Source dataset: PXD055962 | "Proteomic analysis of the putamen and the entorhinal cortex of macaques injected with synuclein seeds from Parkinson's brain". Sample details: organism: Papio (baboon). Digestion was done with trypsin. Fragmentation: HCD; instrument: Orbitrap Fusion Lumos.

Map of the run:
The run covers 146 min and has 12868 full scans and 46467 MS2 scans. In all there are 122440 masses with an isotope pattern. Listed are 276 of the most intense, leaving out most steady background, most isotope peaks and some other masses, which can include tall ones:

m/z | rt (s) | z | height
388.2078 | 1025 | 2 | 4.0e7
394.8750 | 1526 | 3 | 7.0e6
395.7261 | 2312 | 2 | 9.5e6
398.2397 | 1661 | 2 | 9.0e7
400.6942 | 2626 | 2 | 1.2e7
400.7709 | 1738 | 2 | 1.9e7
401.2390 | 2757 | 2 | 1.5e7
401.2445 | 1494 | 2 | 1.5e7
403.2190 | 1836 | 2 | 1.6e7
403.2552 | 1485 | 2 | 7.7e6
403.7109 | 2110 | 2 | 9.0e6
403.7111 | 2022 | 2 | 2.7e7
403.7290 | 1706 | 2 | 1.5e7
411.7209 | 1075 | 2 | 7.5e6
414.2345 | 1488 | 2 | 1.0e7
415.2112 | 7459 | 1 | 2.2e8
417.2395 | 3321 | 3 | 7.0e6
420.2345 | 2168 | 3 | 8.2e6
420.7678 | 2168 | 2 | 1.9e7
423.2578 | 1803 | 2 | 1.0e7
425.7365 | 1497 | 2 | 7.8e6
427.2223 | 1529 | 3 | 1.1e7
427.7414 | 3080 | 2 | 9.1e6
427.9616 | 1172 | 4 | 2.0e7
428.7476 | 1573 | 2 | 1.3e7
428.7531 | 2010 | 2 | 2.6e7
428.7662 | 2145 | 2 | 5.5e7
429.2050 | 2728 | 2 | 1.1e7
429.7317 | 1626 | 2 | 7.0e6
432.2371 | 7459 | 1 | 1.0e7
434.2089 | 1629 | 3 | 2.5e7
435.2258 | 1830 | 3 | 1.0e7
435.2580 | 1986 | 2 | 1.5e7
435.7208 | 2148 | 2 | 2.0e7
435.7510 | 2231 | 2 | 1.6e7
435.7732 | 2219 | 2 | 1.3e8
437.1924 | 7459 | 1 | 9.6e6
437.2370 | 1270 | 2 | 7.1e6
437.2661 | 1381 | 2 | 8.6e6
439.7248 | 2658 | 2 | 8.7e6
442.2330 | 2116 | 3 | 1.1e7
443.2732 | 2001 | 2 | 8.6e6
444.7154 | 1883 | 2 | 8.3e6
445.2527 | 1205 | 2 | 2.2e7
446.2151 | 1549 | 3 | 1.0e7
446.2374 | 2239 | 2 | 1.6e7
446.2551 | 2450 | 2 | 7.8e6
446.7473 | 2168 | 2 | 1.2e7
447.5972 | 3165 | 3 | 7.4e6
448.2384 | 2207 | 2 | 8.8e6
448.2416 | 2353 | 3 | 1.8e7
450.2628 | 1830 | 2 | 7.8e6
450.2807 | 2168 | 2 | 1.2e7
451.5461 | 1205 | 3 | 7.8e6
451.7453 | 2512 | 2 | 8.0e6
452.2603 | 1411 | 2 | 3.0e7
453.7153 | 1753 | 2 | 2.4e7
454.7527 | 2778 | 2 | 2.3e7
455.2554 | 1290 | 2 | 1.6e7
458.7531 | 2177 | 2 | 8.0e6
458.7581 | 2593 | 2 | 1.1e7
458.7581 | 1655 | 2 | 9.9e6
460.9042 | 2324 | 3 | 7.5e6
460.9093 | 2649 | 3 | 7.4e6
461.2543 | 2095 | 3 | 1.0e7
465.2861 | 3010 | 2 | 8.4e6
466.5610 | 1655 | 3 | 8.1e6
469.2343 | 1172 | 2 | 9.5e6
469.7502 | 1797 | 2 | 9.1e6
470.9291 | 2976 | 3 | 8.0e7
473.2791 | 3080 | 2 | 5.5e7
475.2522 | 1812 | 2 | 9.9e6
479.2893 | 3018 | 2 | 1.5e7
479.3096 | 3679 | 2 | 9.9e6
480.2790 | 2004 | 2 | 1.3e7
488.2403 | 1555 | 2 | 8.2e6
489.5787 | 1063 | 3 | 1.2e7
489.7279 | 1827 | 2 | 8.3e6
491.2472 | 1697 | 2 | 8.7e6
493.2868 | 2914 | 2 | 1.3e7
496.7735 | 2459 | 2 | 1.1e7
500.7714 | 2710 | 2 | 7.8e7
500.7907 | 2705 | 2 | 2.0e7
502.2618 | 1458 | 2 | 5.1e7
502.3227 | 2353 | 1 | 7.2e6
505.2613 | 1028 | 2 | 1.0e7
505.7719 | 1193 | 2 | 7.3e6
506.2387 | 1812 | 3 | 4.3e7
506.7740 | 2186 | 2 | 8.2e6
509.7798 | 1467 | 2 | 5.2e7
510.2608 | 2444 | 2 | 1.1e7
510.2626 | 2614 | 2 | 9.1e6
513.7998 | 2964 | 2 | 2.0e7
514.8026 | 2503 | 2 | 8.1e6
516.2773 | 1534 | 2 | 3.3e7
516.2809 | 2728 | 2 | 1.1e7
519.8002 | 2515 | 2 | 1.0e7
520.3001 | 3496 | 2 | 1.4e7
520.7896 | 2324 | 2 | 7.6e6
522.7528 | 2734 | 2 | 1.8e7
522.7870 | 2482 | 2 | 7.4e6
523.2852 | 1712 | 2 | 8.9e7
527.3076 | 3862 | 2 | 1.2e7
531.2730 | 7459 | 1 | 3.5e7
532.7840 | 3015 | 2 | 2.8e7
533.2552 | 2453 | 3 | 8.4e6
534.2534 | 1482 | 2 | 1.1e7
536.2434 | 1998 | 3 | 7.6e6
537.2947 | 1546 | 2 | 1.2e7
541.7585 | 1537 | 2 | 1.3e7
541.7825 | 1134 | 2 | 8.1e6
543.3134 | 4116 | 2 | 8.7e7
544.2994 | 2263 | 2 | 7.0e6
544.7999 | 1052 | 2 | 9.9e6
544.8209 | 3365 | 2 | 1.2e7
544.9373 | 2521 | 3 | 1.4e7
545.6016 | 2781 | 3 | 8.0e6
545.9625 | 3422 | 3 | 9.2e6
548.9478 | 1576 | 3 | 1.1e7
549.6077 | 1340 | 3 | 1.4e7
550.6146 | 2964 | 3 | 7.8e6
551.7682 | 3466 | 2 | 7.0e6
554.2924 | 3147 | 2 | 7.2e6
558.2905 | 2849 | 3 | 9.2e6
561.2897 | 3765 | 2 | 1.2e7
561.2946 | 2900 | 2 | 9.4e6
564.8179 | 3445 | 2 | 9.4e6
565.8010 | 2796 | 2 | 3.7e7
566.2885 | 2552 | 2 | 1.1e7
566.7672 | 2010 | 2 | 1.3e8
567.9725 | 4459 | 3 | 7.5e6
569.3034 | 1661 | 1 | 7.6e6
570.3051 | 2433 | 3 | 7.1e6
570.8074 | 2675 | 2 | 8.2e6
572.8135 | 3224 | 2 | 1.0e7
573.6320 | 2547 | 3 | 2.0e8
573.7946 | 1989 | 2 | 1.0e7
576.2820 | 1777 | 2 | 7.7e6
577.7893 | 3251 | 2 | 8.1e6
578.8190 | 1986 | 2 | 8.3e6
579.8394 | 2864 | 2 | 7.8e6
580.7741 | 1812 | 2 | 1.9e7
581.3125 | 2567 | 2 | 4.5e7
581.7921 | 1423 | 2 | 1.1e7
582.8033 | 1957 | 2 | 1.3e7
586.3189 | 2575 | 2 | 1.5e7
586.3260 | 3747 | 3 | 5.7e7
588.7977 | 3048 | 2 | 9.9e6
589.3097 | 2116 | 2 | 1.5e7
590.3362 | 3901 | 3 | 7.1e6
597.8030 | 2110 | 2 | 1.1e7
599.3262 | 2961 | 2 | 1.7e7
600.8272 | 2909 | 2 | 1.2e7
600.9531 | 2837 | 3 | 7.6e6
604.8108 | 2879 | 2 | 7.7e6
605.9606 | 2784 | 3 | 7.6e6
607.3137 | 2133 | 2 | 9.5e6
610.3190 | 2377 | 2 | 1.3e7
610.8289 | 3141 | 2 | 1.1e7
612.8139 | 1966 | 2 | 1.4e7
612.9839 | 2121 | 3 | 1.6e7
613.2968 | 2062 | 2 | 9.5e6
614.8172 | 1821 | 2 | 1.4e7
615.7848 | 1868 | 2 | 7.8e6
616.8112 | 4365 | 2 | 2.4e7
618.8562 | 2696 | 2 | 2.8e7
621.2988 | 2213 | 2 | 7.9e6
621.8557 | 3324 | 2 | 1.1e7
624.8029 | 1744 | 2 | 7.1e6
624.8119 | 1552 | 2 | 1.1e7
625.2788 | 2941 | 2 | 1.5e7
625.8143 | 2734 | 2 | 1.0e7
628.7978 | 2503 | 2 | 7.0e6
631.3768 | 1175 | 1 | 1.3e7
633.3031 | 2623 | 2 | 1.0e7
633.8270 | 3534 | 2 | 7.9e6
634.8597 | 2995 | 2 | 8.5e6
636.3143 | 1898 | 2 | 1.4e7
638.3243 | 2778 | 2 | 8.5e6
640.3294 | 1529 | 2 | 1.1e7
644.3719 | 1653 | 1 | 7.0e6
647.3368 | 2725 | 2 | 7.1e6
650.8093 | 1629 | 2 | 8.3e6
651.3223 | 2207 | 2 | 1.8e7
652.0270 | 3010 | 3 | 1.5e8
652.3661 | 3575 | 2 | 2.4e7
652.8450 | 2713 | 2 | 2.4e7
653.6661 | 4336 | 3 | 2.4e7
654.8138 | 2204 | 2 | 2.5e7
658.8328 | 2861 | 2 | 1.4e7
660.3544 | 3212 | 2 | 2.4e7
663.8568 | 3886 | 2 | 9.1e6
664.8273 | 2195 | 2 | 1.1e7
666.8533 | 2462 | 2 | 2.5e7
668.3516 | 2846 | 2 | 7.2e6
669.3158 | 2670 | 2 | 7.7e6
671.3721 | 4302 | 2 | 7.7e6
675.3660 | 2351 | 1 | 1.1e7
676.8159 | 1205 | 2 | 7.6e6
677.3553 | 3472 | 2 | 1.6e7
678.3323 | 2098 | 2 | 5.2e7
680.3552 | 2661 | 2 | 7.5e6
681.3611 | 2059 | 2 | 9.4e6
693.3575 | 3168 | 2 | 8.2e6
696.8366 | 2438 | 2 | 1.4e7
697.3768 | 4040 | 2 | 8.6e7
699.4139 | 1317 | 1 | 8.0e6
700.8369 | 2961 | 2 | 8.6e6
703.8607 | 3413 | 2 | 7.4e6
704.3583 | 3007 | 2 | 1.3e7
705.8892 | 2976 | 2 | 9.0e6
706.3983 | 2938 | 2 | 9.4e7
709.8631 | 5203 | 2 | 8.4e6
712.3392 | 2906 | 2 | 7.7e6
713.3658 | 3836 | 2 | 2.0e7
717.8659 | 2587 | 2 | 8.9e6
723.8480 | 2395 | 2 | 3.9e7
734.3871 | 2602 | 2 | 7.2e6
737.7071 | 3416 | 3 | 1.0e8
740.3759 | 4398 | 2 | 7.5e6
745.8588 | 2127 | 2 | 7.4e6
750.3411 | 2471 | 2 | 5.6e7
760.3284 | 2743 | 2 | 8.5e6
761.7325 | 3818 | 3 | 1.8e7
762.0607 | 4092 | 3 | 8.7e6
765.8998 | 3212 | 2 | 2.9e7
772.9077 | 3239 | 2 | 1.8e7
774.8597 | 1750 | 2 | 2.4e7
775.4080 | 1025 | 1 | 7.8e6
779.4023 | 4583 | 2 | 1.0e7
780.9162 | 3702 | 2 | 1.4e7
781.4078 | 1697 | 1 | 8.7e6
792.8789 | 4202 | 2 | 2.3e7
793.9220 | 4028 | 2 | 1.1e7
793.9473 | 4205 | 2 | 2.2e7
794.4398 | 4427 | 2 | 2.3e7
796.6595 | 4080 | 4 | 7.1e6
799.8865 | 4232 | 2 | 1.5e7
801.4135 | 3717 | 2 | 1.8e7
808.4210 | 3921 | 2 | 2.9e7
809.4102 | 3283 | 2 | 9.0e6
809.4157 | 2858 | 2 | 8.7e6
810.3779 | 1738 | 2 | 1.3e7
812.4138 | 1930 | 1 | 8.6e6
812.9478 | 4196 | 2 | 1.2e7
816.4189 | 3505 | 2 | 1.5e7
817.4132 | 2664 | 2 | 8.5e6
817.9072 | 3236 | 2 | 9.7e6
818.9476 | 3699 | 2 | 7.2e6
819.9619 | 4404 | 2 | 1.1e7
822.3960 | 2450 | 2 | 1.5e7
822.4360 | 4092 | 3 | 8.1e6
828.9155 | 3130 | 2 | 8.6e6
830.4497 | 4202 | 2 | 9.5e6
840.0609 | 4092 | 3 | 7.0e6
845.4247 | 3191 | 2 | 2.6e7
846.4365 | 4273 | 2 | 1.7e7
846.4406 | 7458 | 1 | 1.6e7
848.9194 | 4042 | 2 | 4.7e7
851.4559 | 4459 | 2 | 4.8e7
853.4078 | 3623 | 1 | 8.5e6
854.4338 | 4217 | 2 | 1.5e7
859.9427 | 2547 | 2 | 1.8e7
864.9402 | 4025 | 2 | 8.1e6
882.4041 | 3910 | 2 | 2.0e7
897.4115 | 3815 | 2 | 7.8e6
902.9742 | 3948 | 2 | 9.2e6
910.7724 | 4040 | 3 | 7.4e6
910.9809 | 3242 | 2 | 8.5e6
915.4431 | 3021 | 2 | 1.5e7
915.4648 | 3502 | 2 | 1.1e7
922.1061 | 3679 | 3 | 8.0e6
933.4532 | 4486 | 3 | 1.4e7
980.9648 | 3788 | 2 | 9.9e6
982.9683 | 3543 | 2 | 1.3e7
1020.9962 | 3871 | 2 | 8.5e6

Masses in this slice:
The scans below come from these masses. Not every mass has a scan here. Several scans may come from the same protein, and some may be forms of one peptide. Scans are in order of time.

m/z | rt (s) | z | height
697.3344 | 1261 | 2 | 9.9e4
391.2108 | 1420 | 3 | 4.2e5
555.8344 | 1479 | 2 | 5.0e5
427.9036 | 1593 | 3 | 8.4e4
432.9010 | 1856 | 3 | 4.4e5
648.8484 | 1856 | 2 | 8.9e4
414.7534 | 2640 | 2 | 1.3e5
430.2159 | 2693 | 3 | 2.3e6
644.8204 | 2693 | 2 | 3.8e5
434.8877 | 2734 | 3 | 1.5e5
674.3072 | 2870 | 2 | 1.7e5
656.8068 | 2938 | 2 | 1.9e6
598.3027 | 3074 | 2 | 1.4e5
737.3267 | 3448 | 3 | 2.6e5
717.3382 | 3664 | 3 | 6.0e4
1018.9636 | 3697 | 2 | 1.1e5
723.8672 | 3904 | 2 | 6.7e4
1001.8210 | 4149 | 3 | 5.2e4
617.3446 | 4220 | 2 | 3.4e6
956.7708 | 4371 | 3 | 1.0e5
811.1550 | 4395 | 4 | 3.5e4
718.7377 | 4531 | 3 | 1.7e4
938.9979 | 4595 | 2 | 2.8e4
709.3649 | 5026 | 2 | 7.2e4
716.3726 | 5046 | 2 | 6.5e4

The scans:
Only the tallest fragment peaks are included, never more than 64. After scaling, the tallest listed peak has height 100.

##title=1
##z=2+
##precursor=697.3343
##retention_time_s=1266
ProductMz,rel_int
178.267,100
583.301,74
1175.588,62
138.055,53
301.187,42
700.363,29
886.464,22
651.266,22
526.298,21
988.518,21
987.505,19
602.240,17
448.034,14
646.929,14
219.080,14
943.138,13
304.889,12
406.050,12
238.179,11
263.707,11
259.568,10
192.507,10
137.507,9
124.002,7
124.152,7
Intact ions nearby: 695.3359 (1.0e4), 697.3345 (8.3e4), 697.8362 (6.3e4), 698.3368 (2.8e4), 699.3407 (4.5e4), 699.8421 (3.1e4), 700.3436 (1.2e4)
Fragment annotation: 301.187 = y3 +PGK, 526.298 = y5 +PQ, 700.363 = y7 +SS, 886.464 = y9 +SV, 987.505 = y10 +T, 1175.588 = y12 +ST, 219.080 = b2 +AM(+15.99)
Leading candidate: AM(+15.99)STTSVSSPQPGK
Conf.: fairly high
Source protein: Drebrin-like protein (DBNL, A0A2I3M4Z2, Papio anubis)

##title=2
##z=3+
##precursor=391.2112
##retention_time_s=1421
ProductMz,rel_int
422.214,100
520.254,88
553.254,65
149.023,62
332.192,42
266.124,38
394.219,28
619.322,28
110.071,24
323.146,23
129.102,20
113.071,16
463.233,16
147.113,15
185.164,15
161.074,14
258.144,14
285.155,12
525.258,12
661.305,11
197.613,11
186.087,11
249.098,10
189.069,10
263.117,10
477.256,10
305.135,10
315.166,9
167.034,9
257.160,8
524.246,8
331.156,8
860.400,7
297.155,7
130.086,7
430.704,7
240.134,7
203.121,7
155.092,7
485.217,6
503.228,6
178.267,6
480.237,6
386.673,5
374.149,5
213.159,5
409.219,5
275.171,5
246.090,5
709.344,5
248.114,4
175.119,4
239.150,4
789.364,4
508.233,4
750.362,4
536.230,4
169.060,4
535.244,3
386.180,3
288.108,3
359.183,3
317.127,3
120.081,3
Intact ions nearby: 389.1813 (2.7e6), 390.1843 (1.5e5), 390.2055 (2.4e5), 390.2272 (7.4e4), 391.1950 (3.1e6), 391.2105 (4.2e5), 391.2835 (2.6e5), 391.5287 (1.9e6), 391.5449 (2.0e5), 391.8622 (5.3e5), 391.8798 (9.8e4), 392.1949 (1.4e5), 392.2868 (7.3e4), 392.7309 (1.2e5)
Fragment annotation: 175.119 = y1 +R, 409.219 = y3 +AY, 524.246 = y4 +D, 661.305 = y5 +H, 331.156 = y5^2, 789.364 = y6 +Q, 860.400 = y7 +A, 430.704 = y7^2, 480.237 = y8^2 +V, 213.159 = b2 +VL, 386.180 = y6-H2O^2, 386.673 = y6-NH3^2, 185.164 = a2, 110.071 = imm H
Leading candidate: VLVAQHDAYR
Conf.: fairly high
Source protein: Electron transfer flavoprotein subunit alpha (ETFA, A0A2I3MFF4, Papio anubis)

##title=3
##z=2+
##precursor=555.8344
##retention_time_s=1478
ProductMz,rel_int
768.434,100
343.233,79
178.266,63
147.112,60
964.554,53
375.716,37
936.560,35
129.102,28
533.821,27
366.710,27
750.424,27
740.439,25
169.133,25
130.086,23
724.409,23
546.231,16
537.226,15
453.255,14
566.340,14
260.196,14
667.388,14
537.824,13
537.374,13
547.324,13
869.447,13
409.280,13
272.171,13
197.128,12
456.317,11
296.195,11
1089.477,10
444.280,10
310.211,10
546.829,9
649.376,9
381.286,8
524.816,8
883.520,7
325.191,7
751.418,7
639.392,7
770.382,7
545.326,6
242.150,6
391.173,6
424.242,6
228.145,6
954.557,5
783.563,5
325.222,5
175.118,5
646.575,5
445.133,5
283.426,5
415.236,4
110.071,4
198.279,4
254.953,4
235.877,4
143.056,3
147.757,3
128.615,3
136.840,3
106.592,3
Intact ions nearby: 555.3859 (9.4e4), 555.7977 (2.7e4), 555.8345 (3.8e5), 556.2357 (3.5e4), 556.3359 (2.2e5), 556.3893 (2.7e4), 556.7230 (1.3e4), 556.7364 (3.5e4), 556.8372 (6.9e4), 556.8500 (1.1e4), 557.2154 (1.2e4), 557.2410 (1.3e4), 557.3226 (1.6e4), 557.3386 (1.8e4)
Fragment annotation: 147.112 = y1 +K, 343.233 = y3 +PV, 444.280 = y4 +T, 545.326 = y5 +T, 883.520 = y8 +PQI, 954.557 = y9 +A, 228.145 = b2 +RA, 453.255 = b4 +PQ, 566.340 = b5 +I, 667.388 = b6 +T, 768.434 = b7 +T, 964.554 = b9 +PV, 129.102 = y1-H2O, 130.086 = y1-NH3, 325.222 = y3-H2O, 649.376 = b6-H2O, 325.191 = b6-H2O^2, 750.424 = b7-H2O, 375.716 = b7-H2O^2, 424.242 = b8-H2O^2, 639.392 = a6, 740.439 = a7, 936.560 = a9, 546.829 = precursor-H2O^2, 547.324 = precursor-NH3^2, 169.133 = int PV-CO, 197.128 = int PV, 242.150 = int QI
Leading candidate: RAPQITTPVK
Conf.: high
Source protein: Reticulon (RTN1, A0A096NVF6, Papio anubis)

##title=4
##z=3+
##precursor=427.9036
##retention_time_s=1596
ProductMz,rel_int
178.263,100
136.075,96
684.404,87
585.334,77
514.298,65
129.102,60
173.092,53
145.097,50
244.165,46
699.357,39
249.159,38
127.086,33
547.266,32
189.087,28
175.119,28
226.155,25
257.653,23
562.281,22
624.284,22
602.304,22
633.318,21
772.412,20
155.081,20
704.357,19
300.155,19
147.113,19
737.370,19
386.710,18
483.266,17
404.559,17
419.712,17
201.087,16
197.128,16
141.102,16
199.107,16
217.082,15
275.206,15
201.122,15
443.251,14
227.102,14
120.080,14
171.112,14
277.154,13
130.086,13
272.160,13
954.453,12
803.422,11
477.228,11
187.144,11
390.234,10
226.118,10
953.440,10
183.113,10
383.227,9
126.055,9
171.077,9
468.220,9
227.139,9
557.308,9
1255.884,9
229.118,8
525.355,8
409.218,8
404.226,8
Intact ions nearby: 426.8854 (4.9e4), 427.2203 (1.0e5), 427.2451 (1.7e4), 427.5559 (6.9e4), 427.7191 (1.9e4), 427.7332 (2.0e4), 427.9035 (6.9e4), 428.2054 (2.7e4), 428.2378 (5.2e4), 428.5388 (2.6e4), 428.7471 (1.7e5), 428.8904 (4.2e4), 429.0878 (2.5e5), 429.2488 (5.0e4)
Fragment annotation: 175.119 = y1 +R, 547.266 = y4 +PQM(+15.99), 772.412 = y6 +PK, 386.710 = y6^2, 443.251 = y7^2 +L, 557.308 = y9^2 +EV, 404.226 = y10^3 +P, 483.266 = y4-CH4SO, 141.102 = a2
Leading candidate: APEVLPKPQM(+15.99)R
Conf.: fairly high
Source protein: Cytochrome c oxidase subunit 6C (COX6C, A0A2I3LZ64, Papio anubis)
Likely co-fragmented peptide: YLAEVAAGDDKK, 3+, precursor 427.22. Ions: 147.113 = y1, 275.206 = y2, 277.154 = b2, 390.234 = y3, 562.281 = y5, 633.318 = y6, 704.357 = y7, 803.422 = y8

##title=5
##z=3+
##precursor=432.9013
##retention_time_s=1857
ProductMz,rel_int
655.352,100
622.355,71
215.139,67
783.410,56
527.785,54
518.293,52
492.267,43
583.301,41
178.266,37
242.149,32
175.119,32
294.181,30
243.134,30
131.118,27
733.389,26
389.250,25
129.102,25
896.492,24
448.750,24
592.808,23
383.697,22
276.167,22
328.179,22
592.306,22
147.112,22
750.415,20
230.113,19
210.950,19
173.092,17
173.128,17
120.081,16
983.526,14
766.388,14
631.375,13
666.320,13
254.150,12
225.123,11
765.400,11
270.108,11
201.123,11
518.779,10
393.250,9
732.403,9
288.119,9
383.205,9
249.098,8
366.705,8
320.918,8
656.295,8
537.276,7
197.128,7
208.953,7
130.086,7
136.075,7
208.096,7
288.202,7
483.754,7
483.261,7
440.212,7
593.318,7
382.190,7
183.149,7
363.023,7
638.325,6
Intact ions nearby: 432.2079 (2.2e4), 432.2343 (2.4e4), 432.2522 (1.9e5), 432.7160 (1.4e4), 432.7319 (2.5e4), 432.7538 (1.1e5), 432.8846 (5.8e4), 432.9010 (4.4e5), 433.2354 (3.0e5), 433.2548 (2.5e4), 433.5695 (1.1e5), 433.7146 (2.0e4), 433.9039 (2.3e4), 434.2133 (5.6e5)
Fragment annotation: 175.119 = y1 +R, 276.167 = y2 +T, 389.250 = y3 +I, 518.293 = y4 +E, 655.352 = y5 +H, 328.179 = y5^2, 783.410 = y6 +Q, 896.492 = y7 +L, 448.750 = y7^2, 983.526 = y8 +S, 492.267 = y8^2, 527.785 = y9^2 +A, 592.306 = y10^2 +E, 243.134 = b2 +IE, 638.325 = y5-NH3, 765.400 = y6-H2O, 766.388 = y6-NH3, 383.205 = y6-H2O^2, 383.697 = y6-NH3^2, 483.261 = y8-H2O^2, 483.754 = y8-NH3^2, 518.779 = y9-H2O^2, 583.301 = y10-H2O^2, 225.123 = b2-H2O, 215.139 = a2, 173.128 = int SL-CO, 201.123 = int SL, 242.149 = int LQ, 270.108 = int EAS-H2O, 288.119 = int EAS, 592.808 = y10^2 M+1
Leading candidate: IEASLQHEITR
Conf.: high
Source protein: Unconventional myosin-Va (A0A2I3M3W9, Papio anubis)

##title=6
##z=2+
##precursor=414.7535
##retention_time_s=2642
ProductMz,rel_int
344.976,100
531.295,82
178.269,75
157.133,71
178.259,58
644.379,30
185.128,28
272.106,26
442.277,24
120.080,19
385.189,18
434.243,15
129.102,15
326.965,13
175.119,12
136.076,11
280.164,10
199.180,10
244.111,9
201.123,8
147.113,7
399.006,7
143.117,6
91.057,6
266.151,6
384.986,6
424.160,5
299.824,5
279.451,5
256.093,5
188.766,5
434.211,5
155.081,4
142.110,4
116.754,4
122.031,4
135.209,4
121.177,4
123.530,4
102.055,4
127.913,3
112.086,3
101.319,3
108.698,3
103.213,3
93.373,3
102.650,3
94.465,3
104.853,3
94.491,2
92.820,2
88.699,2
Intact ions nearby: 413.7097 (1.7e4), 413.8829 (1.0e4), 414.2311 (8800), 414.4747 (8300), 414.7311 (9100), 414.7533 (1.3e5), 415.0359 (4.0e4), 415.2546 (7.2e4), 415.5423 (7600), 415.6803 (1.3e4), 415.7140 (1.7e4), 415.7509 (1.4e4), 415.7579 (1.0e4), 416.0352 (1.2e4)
Fragment annotation: 147.113 = y1 +K, 434.243 = y3 +C(+71.04)I, 531.295 = y4 +P, 266.151 = y4^2, 644.379 = y5 +I, 185.128 = b2 +AI, 129.102 = y1-H2O, 157.133 = a2, 385.189 = int IPC(+71.04)
Leading candidate: AIIPC(+71.04)IK
Conf.: very low
Alternative assignments: AILPC(+71.04)LK [very low]; AILPC(+71.04)IK [very low]
Source protein: RNA helicase (EIF4A2, A0A096MMP1, Papio anubis), if the peptide is right

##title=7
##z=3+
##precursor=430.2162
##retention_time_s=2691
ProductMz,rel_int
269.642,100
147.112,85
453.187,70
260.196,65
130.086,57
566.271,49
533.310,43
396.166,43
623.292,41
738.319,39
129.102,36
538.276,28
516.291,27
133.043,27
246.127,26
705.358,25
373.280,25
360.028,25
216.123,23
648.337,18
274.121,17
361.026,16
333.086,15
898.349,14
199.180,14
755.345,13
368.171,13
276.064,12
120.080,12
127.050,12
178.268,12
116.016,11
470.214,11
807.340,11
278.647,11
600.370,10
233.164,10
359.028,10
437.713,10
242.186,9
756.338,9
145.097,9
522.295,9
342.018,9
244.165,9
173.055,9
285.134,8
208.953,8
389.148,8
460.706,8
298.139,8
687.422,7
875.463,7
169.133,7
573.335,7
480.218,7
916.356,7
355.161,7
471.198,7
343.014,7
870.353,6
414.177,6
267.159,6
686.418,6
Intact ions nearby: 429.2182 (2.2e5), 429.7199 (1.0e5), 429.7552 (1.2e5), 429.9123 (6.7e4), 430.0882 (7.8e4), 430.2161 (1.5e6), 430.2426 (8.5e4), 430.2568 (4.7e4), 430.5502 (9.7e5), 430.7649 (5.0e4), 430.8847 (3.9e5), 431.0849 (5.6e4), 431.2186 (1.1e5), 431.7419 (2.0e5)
Fragment annotation: 147.112 = y1 +K, 260.196 = y2 +I, 373.280 = y3 +I, 533.310 = y4 +C(+57.02), 267.159 = y4^2, 648.337 = y5 +D, 705.358 = y6 +G, 875.463 = y8 +GL, 414.177 = b3 +EFH, 471.198 = b4 +G, 916.356 = b8, 129.102 = y1-H2O, 130.086 = y1-NH3, 242.186 = y2-H2O, 396.166 = b3-H2O, 453.187 = b4-H2O, 566.271 = b5-H2O, 623.292 = b6-H2O, 738.319 = b7-H2O, 898.349 = b8-H2O, 173.055 = int GD, 246.127 = int C(+57.02)I-CO, 274.121 = int C(+57.02)I, 276.064 = int DC(+57.02), 285.134 = int FH, 333.086 = int GDC(+57.02), 389.148 = int DC(+57.02)I, 120.080 = imm F, 133.043 = imm C(cam)
Leading candidate: EFHGLGDC(+57.02)IIK
Conf.: high
Source protein: a variant or close relative of ADP/ATP translocase (A0A096MZH6, Papio anubis)

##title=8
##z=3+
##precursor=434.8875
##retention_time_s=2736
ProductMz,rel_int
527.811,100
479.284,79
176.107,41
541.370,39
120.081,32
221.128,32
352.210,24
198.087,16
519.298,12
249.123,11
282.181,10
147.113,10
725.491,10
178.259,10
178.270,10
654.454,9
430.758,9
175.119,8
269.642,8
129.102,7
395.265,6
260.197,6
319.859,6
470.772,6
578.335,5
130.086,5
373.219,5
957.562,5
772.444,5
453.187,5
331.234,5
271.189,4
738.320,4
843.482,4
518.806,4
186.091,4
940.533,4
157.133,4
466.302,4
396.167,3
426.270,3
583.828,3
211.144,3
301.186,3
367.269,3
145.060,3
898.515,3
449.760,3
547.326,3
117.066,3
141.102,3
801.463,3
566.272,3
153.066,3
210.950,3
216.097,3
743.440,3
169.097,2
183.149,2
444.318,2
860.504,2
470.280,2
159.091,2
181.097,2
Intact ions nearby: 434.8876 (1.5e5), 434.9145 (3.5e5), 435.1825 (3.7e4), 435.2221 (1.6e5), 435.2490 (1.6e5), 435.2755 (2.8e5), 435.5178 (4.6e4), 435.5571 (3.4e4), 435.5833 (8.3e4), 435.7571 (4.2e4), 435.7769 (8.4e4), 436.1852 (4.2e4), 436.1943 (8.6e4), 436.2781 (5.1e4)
Fragment annotation: no assignments
Leading candidate: not identified

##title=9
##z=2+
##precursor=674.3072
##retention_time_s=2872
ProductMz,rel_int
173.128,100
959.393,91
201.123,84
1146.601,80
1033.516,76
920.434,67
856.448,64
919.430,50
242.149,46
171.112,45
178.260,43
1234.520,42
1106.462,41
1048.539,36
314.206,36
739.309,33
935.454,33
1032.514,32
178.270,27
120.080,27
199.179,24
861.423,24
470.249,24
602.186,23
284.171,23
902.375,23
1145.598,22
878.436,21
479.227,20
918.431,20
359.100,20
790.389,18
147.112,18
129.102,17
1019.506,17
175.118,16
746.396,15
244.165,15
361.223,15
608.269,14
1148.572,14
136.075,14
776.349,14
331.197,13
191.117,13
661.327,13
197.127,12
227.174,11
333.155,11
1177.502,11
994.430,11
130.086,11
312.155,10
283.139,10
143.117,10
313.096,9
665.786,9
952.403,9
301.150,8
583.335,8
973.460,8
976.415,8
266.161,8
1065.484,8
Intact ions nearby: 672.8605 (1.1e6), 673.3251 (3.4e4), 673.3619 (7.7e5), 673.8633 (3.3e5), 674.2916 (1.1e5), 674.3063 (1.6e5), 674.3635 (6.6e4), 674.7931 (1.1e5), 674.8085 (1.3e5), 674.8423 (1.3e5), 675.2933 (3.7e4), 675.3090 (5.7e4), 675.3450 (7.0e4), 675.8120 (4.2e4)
Fragment annotation: 147.112 = y1 +K, 479.227 = y4 +C(+71.04)SA, 608.269 = y5 +E, 739.309 = y6 +M, 902.375 = y7 +Y, 959.393 = y8 +G, 1106.462 = y9 +F, 1177.502 = y10 +A, 1234.520 = y11 +G, 171.112 = b2 +IG, 242.149 = b3 +A, 129.102 = y1-H2O, 130.086 = y1-NH3, 201.123 = y2-NH3, 143.117 = a2, 665.786 = precursor-NH3^2, 333.155 = int GAFG, 120.080 = imm F, 136.075 = imm Y
Leading candidate: IGAFGYMEC(+71.04)SAK
Conf.: medium
Source protein: Ras homolog family member A (RHOA, A0A8I5NRY2, Papio anubis), if the peptide is right

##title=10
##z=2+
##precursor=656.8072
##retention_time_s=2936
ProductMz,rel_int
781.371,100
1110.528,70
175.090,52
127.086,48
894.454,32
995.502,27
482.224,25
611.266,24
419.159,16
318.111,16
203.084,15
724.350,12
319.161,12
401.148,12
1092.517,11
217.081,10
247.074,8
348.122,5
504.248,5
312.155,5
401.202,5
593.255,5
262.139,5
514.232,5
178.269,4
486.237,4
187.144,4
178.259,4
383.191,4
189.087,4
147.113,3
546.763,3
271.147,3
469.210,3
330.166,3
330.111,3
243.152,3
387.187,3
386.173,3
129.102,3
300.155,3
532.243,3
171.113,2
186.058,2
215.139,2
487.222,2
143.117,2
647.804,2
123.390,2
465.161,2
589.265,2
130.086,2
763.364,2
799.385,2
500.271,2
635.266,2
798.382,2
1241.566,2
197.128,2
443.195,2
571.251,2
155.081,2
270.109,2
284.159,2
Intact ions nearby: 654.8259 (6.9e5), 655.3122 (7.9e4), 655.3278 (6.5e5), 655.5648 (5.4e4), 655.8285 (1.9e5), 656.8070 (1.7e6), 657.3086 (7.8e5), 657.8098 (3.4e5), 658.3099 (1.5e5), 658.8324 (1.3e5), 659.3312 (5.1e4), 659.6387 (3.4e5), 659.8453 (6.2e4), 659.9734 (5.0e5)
Fragment annotation: 147.113 = y1 +K, 262.139 = y2 +D, 319.161 = y3 +G, 482.224 = y4 +Y, 611.266 = y5 +E, 724.350 = y6 +I, 781.371 = y7 +G, 894.454 = y8 +L, 995.502 = y9 +T, 1110.528 = y10 +D, 1241.566 = y11 +M, 203.084 = b2 +AM, 318.111 = b3 +D, 419.159 = b4 +T, 532.243 = b5 +L, 589.265 = b6 +G, 129.102 = y1-H2O, 130.086 = y1-NH3, 593.255 = y5-H2O, 763.364 = y7-H2O, 1092.517 = y10-H2O, 546.763 = y10-H2O^2, 401.148 = b4-H2O, 514.232 = b5-H2O, 571.251 = b6-H2O, 175.090 = a2, 504.248 = a5, 647.804 = precursor-H2O^2, 143.117 = int LG-CO, 171.113 = int LG, 187.144 = int TL-CO, 189.087 = int DT-CO, 197.128 = int TL-H2O, 215.139 = int TL, 217.081 = int DT, 247.074 = int MD, 300.155 = int GIE, 312.155 = int DTL-H2O, 330.111 = int MDT-H2O, 330.166 = int DTL, 348.122 = int MDT, 387.187 = int DTLG, 465.161 = int EYGD
Leading candidate: AMDTLGIEYGDK
Conf.: high
Source protein: Guanine nucleotide-binding protein G(o) subunit alpha (A0A2I3MEU8, Papio anubis)

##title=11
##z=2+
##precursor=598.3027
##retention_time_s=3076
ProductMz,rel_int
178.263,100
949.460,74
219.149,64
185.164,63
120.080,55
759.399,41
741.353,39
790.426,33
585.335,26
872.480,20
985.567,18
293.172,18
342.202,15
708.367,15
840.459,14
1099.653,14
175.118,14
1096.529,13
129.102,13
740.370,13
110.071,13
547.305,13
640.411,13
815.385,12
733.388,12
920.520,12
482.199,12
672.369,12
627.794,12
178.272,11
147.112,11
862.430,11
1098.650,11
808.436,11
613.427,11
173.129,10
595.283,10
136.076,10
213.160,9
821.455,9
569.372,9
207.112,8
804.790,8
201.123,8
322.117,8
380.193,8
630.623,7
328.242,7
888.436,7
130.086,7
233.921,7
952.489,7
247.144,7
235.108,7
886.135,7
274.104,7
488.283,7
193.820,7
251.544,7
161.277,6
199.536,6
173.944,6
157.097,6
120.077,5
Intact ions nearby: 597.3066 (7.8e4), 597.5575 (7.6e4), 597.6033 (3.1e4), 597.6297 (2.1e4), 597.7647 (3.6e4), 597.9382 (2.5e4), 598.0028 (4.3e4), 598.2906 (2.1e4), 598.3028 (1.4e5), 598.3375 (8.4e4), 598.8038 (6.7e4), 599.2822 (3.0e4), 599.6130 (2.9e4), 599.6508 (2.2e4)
Fragment annotation: 147.112 = y1 +K, 547.305 = y5, 733.388 = y6 +W, 862.430 = y7 +E, 949.460 = y8 +S, 1096.529 = y9 +F, 247.144 = b2 +VF, 129.102 = y1-H2O, 130.086 = y1-NH3, 219.149 = a2, 120.080 = imm F
Leading candidate: VFSEWSAIEK
Conf.: high
Source protein: Sorting nexin-4 (SNX4, A0A096MZ19, Papio anubis)

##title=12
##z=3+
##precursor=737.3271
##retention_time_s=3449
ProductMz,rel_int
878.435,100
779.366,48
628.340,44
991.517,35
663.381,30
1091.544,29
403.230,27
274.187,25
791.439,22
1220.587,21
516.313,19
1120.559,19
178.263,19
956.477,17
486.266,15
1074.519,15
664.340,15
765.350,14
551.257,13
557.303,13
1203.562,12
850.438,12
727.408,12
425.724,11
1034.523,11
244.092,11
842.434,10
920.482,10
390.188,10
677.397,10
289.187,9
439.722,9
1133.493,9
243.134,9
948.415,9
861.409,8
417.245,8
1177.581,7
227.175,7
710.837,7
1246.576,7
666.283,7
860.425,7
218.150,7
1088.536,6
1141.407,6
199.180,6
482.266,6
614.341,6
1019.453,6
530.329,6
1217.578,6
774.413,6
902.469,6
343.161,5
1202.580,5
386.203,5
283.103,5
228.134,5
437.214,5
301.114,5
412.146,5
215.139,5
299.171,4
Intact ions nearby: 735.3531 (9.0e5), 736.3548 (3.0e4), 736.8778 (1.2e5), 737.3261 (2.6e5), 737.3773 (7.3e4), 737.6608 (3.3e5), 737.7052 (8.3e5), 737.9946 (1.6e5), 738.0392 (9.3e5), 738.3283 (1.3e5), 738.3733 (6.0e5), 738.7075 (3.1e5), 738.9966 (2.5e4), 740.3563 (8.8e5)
Fragment annotation: 274.187 = y2 +VR, 486.266 = y4 +PD, 557.303 = y5 +A, 628.340 = y6 +A, 727.408 = y7 +V, 842.434 = y8 +D, 956.477 = y9 +N, 244.092 = b2 +DQ, 1141.407 = b10
Leading candidate: DQSGEYEC(+71.04)SALNDVAAPDVR
Conf.: very low
Source protein: Opioid binding protein/cell adhesion molecule like (OPCML, A0A096ND39, Papio anubis), if the peptide is right

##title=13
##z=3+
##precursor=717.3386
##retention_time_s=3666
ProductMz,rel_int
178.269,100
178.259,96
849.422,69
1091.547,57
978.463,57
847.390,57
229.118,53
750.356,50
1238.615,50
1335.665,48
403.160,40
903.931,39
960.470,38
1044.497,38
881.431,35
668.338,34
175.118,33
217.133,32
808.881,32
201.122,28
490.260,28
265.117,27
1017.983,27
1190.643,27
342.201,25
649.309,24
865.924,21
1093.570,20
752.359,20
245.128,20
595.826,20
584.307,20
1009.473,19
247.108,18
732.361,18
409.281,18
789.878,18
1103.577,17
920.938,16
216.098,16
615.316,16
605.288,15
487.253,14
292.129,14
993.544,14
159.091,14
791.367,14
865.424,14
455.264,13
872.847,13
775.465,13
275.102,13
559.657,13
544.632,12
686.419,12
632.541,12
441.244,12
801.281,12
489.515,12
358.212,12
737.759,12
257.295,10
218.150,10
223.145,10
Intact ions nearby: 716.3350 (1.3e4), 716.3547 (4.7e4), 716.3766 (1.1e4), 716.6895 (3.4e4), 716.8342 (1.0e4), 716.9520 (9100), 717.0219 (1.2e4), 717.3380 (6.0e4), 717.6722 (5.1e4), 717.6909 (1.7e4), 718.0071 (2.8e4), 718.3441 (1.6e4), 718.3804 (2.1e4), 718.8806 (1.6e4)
Fragment annotation: 175.118 = y1 +R, 490.260 = y4 +SLD, 605.288 = y5 +D, 881.431 = y7 +YL, 1044.497 = y8 +Y, 615.316 = y9^2 +K(+57.02), 808.881 = y13^2, 865.424 = y14^2 +L, 920.938 = y15-NH3^2, 275.102 = b2-H2O, 403.160 = b3-H2O, 265.117 = a2, 865.924 = y14^2 M+1
Leading candidate: EYQLNDSAK(+57.02)YYLDSLDR
Conf.: medium
Source protein: Guanine nucleotide-binding protein G(o) subunit alpha (A0A2I3MEU8, Papio anubis), if the peptide is right

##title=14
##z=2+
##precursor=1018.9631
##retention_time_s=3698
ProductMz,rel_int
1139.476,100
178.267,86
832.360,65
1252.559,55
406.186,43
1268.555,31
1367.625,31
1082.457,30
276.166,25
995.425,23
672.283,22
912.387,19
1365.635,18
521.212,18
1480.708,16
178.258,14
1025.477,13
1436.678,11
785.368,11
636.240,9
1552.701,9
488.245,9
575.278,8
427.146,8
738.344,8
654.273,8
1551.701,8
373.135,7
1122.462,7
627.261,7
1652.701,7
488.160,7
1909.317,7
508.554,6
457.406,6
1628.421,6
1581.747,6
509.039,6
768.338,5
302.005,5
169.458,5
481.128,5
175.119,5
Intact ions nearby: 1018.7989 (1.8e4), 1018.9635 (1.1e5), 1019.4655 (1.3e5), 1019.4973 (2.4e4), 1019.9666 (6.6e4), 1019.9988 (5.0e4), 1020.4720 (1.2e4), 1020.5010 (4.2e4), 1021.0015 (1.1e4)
Fragment annotation: 175.119 = y1 +R, 406.186 = y3 +GC(+71.04), 521.212 = y4 +D, 636.240 = y5 +D, 832.360 = y7 +PV, 995.425 = y8 +Y, 1082.457 = y9 +S, 1139.476 = y10 +G, 1252.559 = y11 +L, 1365.635 = y12 +L, 1436.678 = y13 +A, 1551.701 = y14 +D, 672.283 = b6, 785.368 = b7 +L, 1122.462 = y10-NH3, 654.273 = b6-H2O, 768.338 = b7-NH3, 1025.477 = b10-NH3, 373.135 = int DQE, 488.160 = int DQED, 1552.701 = y14 M+1
Leading candidate: LDQEDALLGSYPVDDGC(+71.04)R
Conf.: medium
Source protein: Tubulin-folding cofactor B (TBCB, A0A8I5N8I9, Papio anubis), if the peptide is right

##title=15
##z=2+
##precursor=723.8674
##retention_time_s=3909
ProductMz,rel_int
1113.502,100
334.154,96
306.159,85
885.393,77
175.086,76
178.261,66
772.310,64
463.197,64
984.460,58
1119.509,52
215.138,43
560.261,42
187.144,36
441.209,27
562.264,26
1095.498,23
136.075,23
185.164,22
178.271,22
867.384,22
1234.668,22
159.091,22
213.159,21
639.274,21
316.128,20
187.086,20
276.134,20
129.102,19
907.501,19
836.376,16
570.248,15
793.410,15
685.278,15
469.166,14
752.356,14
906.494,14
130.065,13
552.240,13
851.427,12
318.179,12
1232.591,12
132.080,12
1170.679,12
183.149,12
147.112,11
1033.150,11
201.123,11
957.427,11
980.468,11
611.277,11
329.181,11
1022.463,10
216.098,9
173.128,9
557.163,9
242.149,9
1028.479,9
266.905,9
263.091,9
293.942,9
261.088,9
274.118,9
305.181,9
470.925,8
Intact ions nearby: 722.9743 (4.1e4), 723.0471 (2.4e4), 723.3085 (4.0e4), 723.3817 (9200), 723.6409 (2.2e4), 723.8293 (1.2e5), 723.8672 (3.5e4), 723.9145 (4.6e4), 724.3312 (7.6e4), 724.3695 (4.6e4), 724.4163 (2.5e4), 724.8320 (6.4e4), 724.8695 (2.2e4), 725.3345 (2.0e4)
Fragment annotation: 147.112 = y1 +K, 836.376 = y7, 1022.463 = y8 +W, 1119.509 = y9 +P, 560.261 = y9^2, 1232.591 = y10 +I, 215.138 = b2 +TI, 129.102 = y1-H2O, 187.144 = a2, 159.091 = imm W
Leading candidate: TIIPWDVDTVC(+57.02)K
Conf.: fairly high
Source protein: 3-methyl-2-oxobutanoate dehydrogenase (2-methylpropanoyl-transferring) (BCKDHB, A0A2I3N609, Papio anubis)

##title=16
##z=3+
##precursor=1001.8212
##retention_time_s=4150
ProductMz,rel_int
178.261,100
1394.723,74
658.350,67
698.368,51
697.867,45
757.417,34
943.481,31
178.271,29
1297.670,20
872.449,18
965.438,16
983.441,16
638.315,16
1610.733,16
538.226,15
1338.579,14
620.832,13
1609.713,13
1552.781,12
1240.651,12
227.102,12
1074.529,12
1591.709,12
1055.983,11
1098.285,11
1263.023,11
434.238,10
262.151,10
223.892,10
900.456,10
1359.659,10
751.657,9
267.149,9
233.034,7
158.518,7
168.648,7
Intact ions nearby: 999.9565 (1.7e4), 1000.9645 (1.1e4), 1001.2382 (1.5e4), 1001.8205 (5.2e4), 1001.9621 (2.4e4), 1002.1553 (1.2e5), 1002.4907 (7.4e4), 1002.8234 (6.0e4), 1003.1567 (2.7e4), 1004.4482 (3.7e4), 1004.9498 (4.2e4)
Fragment annotation: 262.151 = y2 +SR, 658.350 = y6, 757.417 = y7 +V, 872.449 = y8 +D, 943.481 = y9 +A, 1240.651 = y12 +PSL, 620.832 = y12^2, 1297.670 = y13 +G, 1394.723 = y14 +P, 697.867 = y14^2, 1552.781 = y16 +GT, 538.226 = b5, 983.441 = b10, 1338.579 = b13 +PEE, 1074.529 = y22-NH3^2, 965.438 = b10-H2O, 1591.709 = b16-H2O, 227.102 = int PE, 698.368 = y14^2 M+1
Leading candidate: EN(+0.98)GHVTISGSPEELGTPGPSLADVPGLESR
Conf.: fairly high
Source protein: Reticulon (RTN1, A0A096NVF6, Papio anubis)

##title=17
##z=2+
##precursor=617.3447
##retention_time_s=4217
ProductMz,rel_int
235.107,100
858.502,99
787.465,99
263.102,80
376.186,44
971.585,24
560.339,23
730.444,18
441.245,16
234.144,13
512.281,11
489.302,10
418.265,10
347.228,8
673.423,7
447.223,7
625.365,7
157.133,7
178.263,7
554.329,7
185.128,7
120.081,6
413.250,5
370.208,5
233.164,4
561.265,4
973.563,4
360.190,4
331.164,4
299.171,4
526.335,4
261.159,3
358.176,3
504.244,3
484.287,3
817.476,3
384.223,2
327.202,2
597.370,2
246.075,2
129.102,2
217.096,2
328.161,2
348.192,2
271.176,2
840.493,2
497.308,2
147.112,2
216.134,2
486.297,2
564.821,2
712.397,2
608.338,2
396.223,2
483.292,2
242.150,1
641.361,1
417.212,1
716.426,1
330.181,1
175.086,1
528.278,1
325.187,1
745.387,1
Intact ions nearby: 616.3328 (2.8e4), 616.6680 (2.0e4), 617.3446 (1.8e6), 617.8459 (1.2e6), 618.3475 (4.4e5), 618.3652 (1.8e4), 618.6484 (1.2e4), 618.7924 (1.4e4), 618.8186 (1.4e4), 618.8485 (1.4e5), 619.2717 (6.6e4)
Fragment annotation: no assignments
Leading candidate: unidentified

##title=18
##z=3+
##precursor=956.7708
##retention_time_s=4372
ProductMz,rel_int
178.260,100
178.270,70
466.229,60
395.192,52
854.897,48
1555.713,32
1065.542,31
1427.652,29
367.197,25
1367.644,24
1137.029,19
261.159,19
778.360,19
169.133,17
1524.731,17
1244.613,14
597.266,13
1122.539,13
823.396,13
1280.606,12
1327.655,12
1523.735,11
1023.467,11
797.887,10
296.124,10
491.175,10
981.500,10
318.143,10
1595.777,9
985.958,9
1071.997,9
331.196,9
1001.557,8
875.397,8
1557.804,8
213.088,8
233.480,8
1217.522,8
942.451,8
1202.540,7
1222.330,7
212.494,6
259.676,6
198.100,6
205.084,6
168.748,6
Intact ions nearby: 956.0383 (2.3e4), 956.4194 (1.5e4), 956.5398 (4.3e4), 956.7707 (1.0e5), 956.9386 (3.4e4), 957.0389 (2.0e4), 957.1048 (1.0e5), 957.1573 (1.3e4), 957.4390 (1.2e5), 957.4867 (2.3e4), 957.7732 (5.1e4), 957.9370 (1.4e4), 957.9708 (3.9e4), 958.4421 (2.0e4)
Fragment annotation: 1023.467 = y9, 1122.539 = y10 +V, 1280.606 = y12 +SA, 1367.644 = y13 +S, 1523.735 = y15 +GV, 797.887 = y16^2 +A, 942.451 = y19^2 +TGM, 985.958 = y20^2 +S, 1071.997 = y22^2 +TA, 296.124 = b3 +(-17.03)-QSP, 395.192 = b4 +V, 466.229 = b5 +A, 597.266 = b6 +M, 854.897 = y17-NH3^2, 367.197 = a4, 1524.731 = y15 M+1
Leading candidate: (-17.03)-QSPVAMETASTGMAGVSSAVDHTFSTTSK
Conf.: fairly high
Source protein: Reticulon (RTN1, A0A096NVF6, Papio anubis)

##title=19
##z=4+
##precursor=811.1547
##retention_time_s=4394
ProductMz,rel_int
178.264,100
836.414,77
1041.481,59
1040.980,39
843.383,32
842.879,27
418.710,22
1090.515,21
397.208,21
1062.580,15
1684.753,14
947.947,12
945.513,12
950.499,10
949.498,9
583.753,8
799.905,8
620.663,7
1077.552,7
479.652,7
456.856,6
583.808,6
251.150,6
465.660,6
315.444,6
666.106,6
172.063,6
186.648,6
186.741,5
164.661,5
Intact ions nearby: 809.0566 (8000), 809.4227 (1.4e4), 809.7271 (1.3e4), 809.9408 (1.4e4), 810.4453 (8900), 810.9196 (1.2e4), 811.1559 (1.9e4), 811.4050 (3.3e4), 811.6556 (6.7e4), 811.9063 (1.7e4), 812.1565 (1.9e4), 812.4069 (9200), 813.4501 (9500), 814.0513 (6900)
Fragment annotation: no assignments
Leading candidate: no reliable match

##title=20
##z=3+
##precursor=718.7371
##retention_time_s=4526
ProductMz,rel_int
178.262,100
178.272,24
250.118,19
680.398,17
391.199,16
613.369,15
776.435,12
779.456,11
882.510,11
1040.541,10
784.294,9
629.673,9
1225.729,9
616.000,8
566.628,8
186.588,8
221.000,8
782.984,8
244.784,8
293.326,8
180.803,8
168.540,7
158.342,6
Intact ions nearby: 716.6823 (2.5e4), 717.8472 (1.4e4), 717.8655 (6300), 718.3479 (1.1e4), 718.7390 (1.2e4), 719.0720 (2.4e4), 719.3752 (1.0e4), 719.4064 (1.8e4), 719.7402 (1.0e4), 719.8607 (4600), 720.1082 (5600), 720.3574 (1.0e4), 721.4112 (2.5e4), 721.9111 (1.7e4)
Fragment annotation: 680.398 = y6, 1225.729 = y11, 613.369 = y11^2, 776.435 = y13^2 +YY, 882.510 = y15^2 +LV, 391.199 = b3 +NYL, 250.118 = a2
Leading candidate: NYLLVYYPHIVVPPLPEK
Conf.: fairly high
Source protein: Sorting nexin-4 (SNX4, A0A096MZ19, Papio anubis)

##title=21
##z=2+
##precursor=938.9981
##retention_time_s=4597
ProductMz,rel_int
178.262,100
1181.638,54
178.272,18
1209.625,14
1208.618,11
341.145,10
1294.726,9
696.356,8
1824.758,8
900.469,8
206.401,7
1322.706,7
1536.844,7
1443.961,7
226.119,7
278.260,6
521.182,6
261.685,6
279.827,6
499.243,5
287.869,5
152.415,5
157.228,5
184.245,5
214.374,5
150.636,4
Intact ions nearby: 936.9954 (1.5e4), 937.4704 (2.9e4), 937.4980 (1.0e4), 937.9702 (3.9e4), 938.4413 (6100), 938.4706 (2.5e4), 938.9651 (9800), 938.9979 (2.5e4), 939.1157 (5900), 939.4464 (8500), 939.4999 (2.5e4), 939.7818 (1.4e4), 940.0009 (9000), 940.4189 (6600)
Fragment annotation: 900.469 = y8, 1181.638 = y11 +PLA, 1294.726 = y12 +L, 1536.844 = y14 +EL, 226.119 = b2 +PQ, 341.145 = b3 +D, 696.356 = b6 +ELL
Leading candidate: PQDELLPLAGPGSQWLR
Conf.: fairly high
Source protein: Reticulon (RTN1, A0A096NVF6, Papio anubis)

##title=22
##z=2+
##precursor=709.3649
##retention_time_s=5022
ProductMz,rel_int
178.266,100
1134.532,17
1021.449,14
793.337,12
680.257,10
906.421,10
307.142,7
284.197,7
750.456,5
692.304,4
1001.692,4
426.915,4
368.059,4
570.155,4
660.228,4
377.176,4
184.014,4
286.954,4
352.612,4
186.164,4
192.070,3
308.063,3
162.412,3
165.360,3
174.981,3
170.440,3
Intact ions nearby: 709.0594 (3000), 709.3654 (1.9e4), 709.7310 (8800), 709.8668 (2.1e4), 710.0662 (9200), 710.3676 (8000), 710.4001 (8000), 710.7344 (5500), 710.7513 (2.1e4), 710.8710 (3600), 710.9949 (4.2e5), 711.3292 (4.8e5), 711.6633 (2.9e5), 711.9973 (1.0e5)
Fragment annotation: 307.142 = y2 +C(+57.02)K, 680.257 = y5 +DEE, 793.337 = y6 +L, 906.421 = y7 +L, 1021.449 = y8 +D, 1134.532 = y9 +L, 284.197 = b3 +LGI
Leading candidate: LGILDLLDEEC(+57.02)K
Conf.: high
Source protein: Unconventional myosin-Va (A0A2I3M3W9, Papio anubis)

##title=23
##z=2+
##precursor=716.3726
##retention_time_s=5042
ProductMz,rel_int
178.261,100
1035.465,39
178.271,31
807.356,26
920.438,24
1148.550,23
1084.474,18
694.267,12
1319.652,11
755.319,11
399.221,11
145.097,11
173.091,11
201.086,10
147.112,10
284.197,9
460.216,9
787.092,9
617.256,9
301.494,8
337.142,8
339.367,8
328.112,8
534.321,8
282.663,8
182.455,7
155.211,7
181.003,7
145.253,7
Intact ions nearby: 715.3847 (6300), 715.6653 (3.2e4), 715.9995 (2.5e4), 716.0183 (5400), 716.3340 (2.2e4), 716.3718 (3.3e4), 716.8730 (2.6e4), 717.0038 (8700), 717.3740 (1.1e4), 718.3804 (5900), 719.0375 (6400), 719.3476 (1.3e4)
Fragment annotation: no assignments
Leading candidate: no reliable match

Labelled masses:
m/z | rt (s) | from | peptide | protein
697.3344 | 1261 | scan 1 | AM(+15.99)STTSVSSPQPGK | DBNL
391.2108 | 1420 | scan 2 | VLVAQHDAYR | ETFA
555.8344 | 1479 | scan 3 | RAPQITTPVK | RTN1
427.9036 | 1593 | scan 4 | APEVLPKPQM(+15.99)R | COX6C
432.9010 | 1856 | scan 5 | IEASLQHEITR | Unconventional myosin-Va (A0A2I3M3W9)
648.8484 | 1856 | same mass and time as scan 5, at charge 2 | IEASLQHEITR | Unconventional myosin-Va (A0A2I3M3W9)
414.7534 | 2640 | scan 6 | AIIPC(+71.04)IK (only a guess) | EIF4A2, if the peptide is right
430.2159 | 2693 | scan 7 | EFHGLGDC(+57.02)IIK | a variant or close relative of ADP/ATP translocase (A0A096MZH6)
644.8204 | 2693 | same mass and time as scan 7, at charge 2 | EFHGLGDC(+57.02)IIK | a variant or close relative of ADP/ATP translocase (A0A096MZH6)
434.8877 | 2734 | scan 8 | unlabelled | -
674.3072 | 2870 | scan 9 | IGAFGYMEC(+71.04)SAK (uncertain) | RHOA, if the peptide is right
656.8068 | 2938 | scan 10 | AMDTLGIEYGDK | Guanine nucleotide-binding protein G(o) subunit alpha (A0A2I3MEU8)
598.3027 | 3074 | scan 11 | VFSEWSAIEK | SNX4
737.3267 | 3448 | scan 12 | DQSGEYEC(+71.04)SALNDVAAPDVR (only a guess) | OPCML, if the peptide is right
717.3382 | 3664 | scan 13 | EYQLNDSAK(+57.02)YYLDSLDR (uncertain) | Guanine nucleotide-binding protein G(o) subunit alpha (A0A2I3MEU8), if the peptide is right
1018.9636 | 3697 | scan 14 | LDQEDALLGSYPVDDGC(+71.04)R (uncertain) | TBCB, if the peptide is right
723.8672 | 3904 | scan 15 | TIIPWDVDTVC(+57.02)K | BCKDHB
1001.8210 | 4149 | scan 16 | EN(+0.98)GHVTISGSPEELGTPGPSLADVPGLESR | RTN1
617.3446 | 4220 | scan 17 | unlabelled | -
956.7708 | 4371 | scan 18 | (-17.03)-QSPVAMETASTGMAGVSSAVDHTFSTTSK | RTN1
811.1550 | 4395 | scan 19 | unlabelled | -
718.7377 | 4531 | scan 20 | NYLLVYYPHIVVPPLPEK | SNX4
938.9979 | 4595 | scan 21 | PQDELLPLAGPGSQWLR | RTN1
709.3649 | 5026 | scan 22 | LGILDLLDEEC(+57.02)K | Unconventional myosin-Va (A0A2I3M3W9)
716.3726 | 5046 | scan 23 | unlabelled | -

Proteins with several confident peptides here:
- Scans 3, 16, 18 and 21: 4 peptides of Reticulon (RTN1, A0A096NVF6, Papio anubis). These scans cover residues 7-23, 70-98, 130-159 and 273-282 of its 776 residues.
- Scans 5 and 22: 2 peptides of Unconventional myosin-Va (A0A2I3M3W9, Papio anubis). These scans cover residues 503-514 and 1397-1407 of its 1855 residues.
- Scans 11 and 20: 2 peptides of Sorting nexin-4 (SNX4, A0A096MZ19, Papio anubis). These scans cover residues 115-132 and 261-270 of its 450 residues.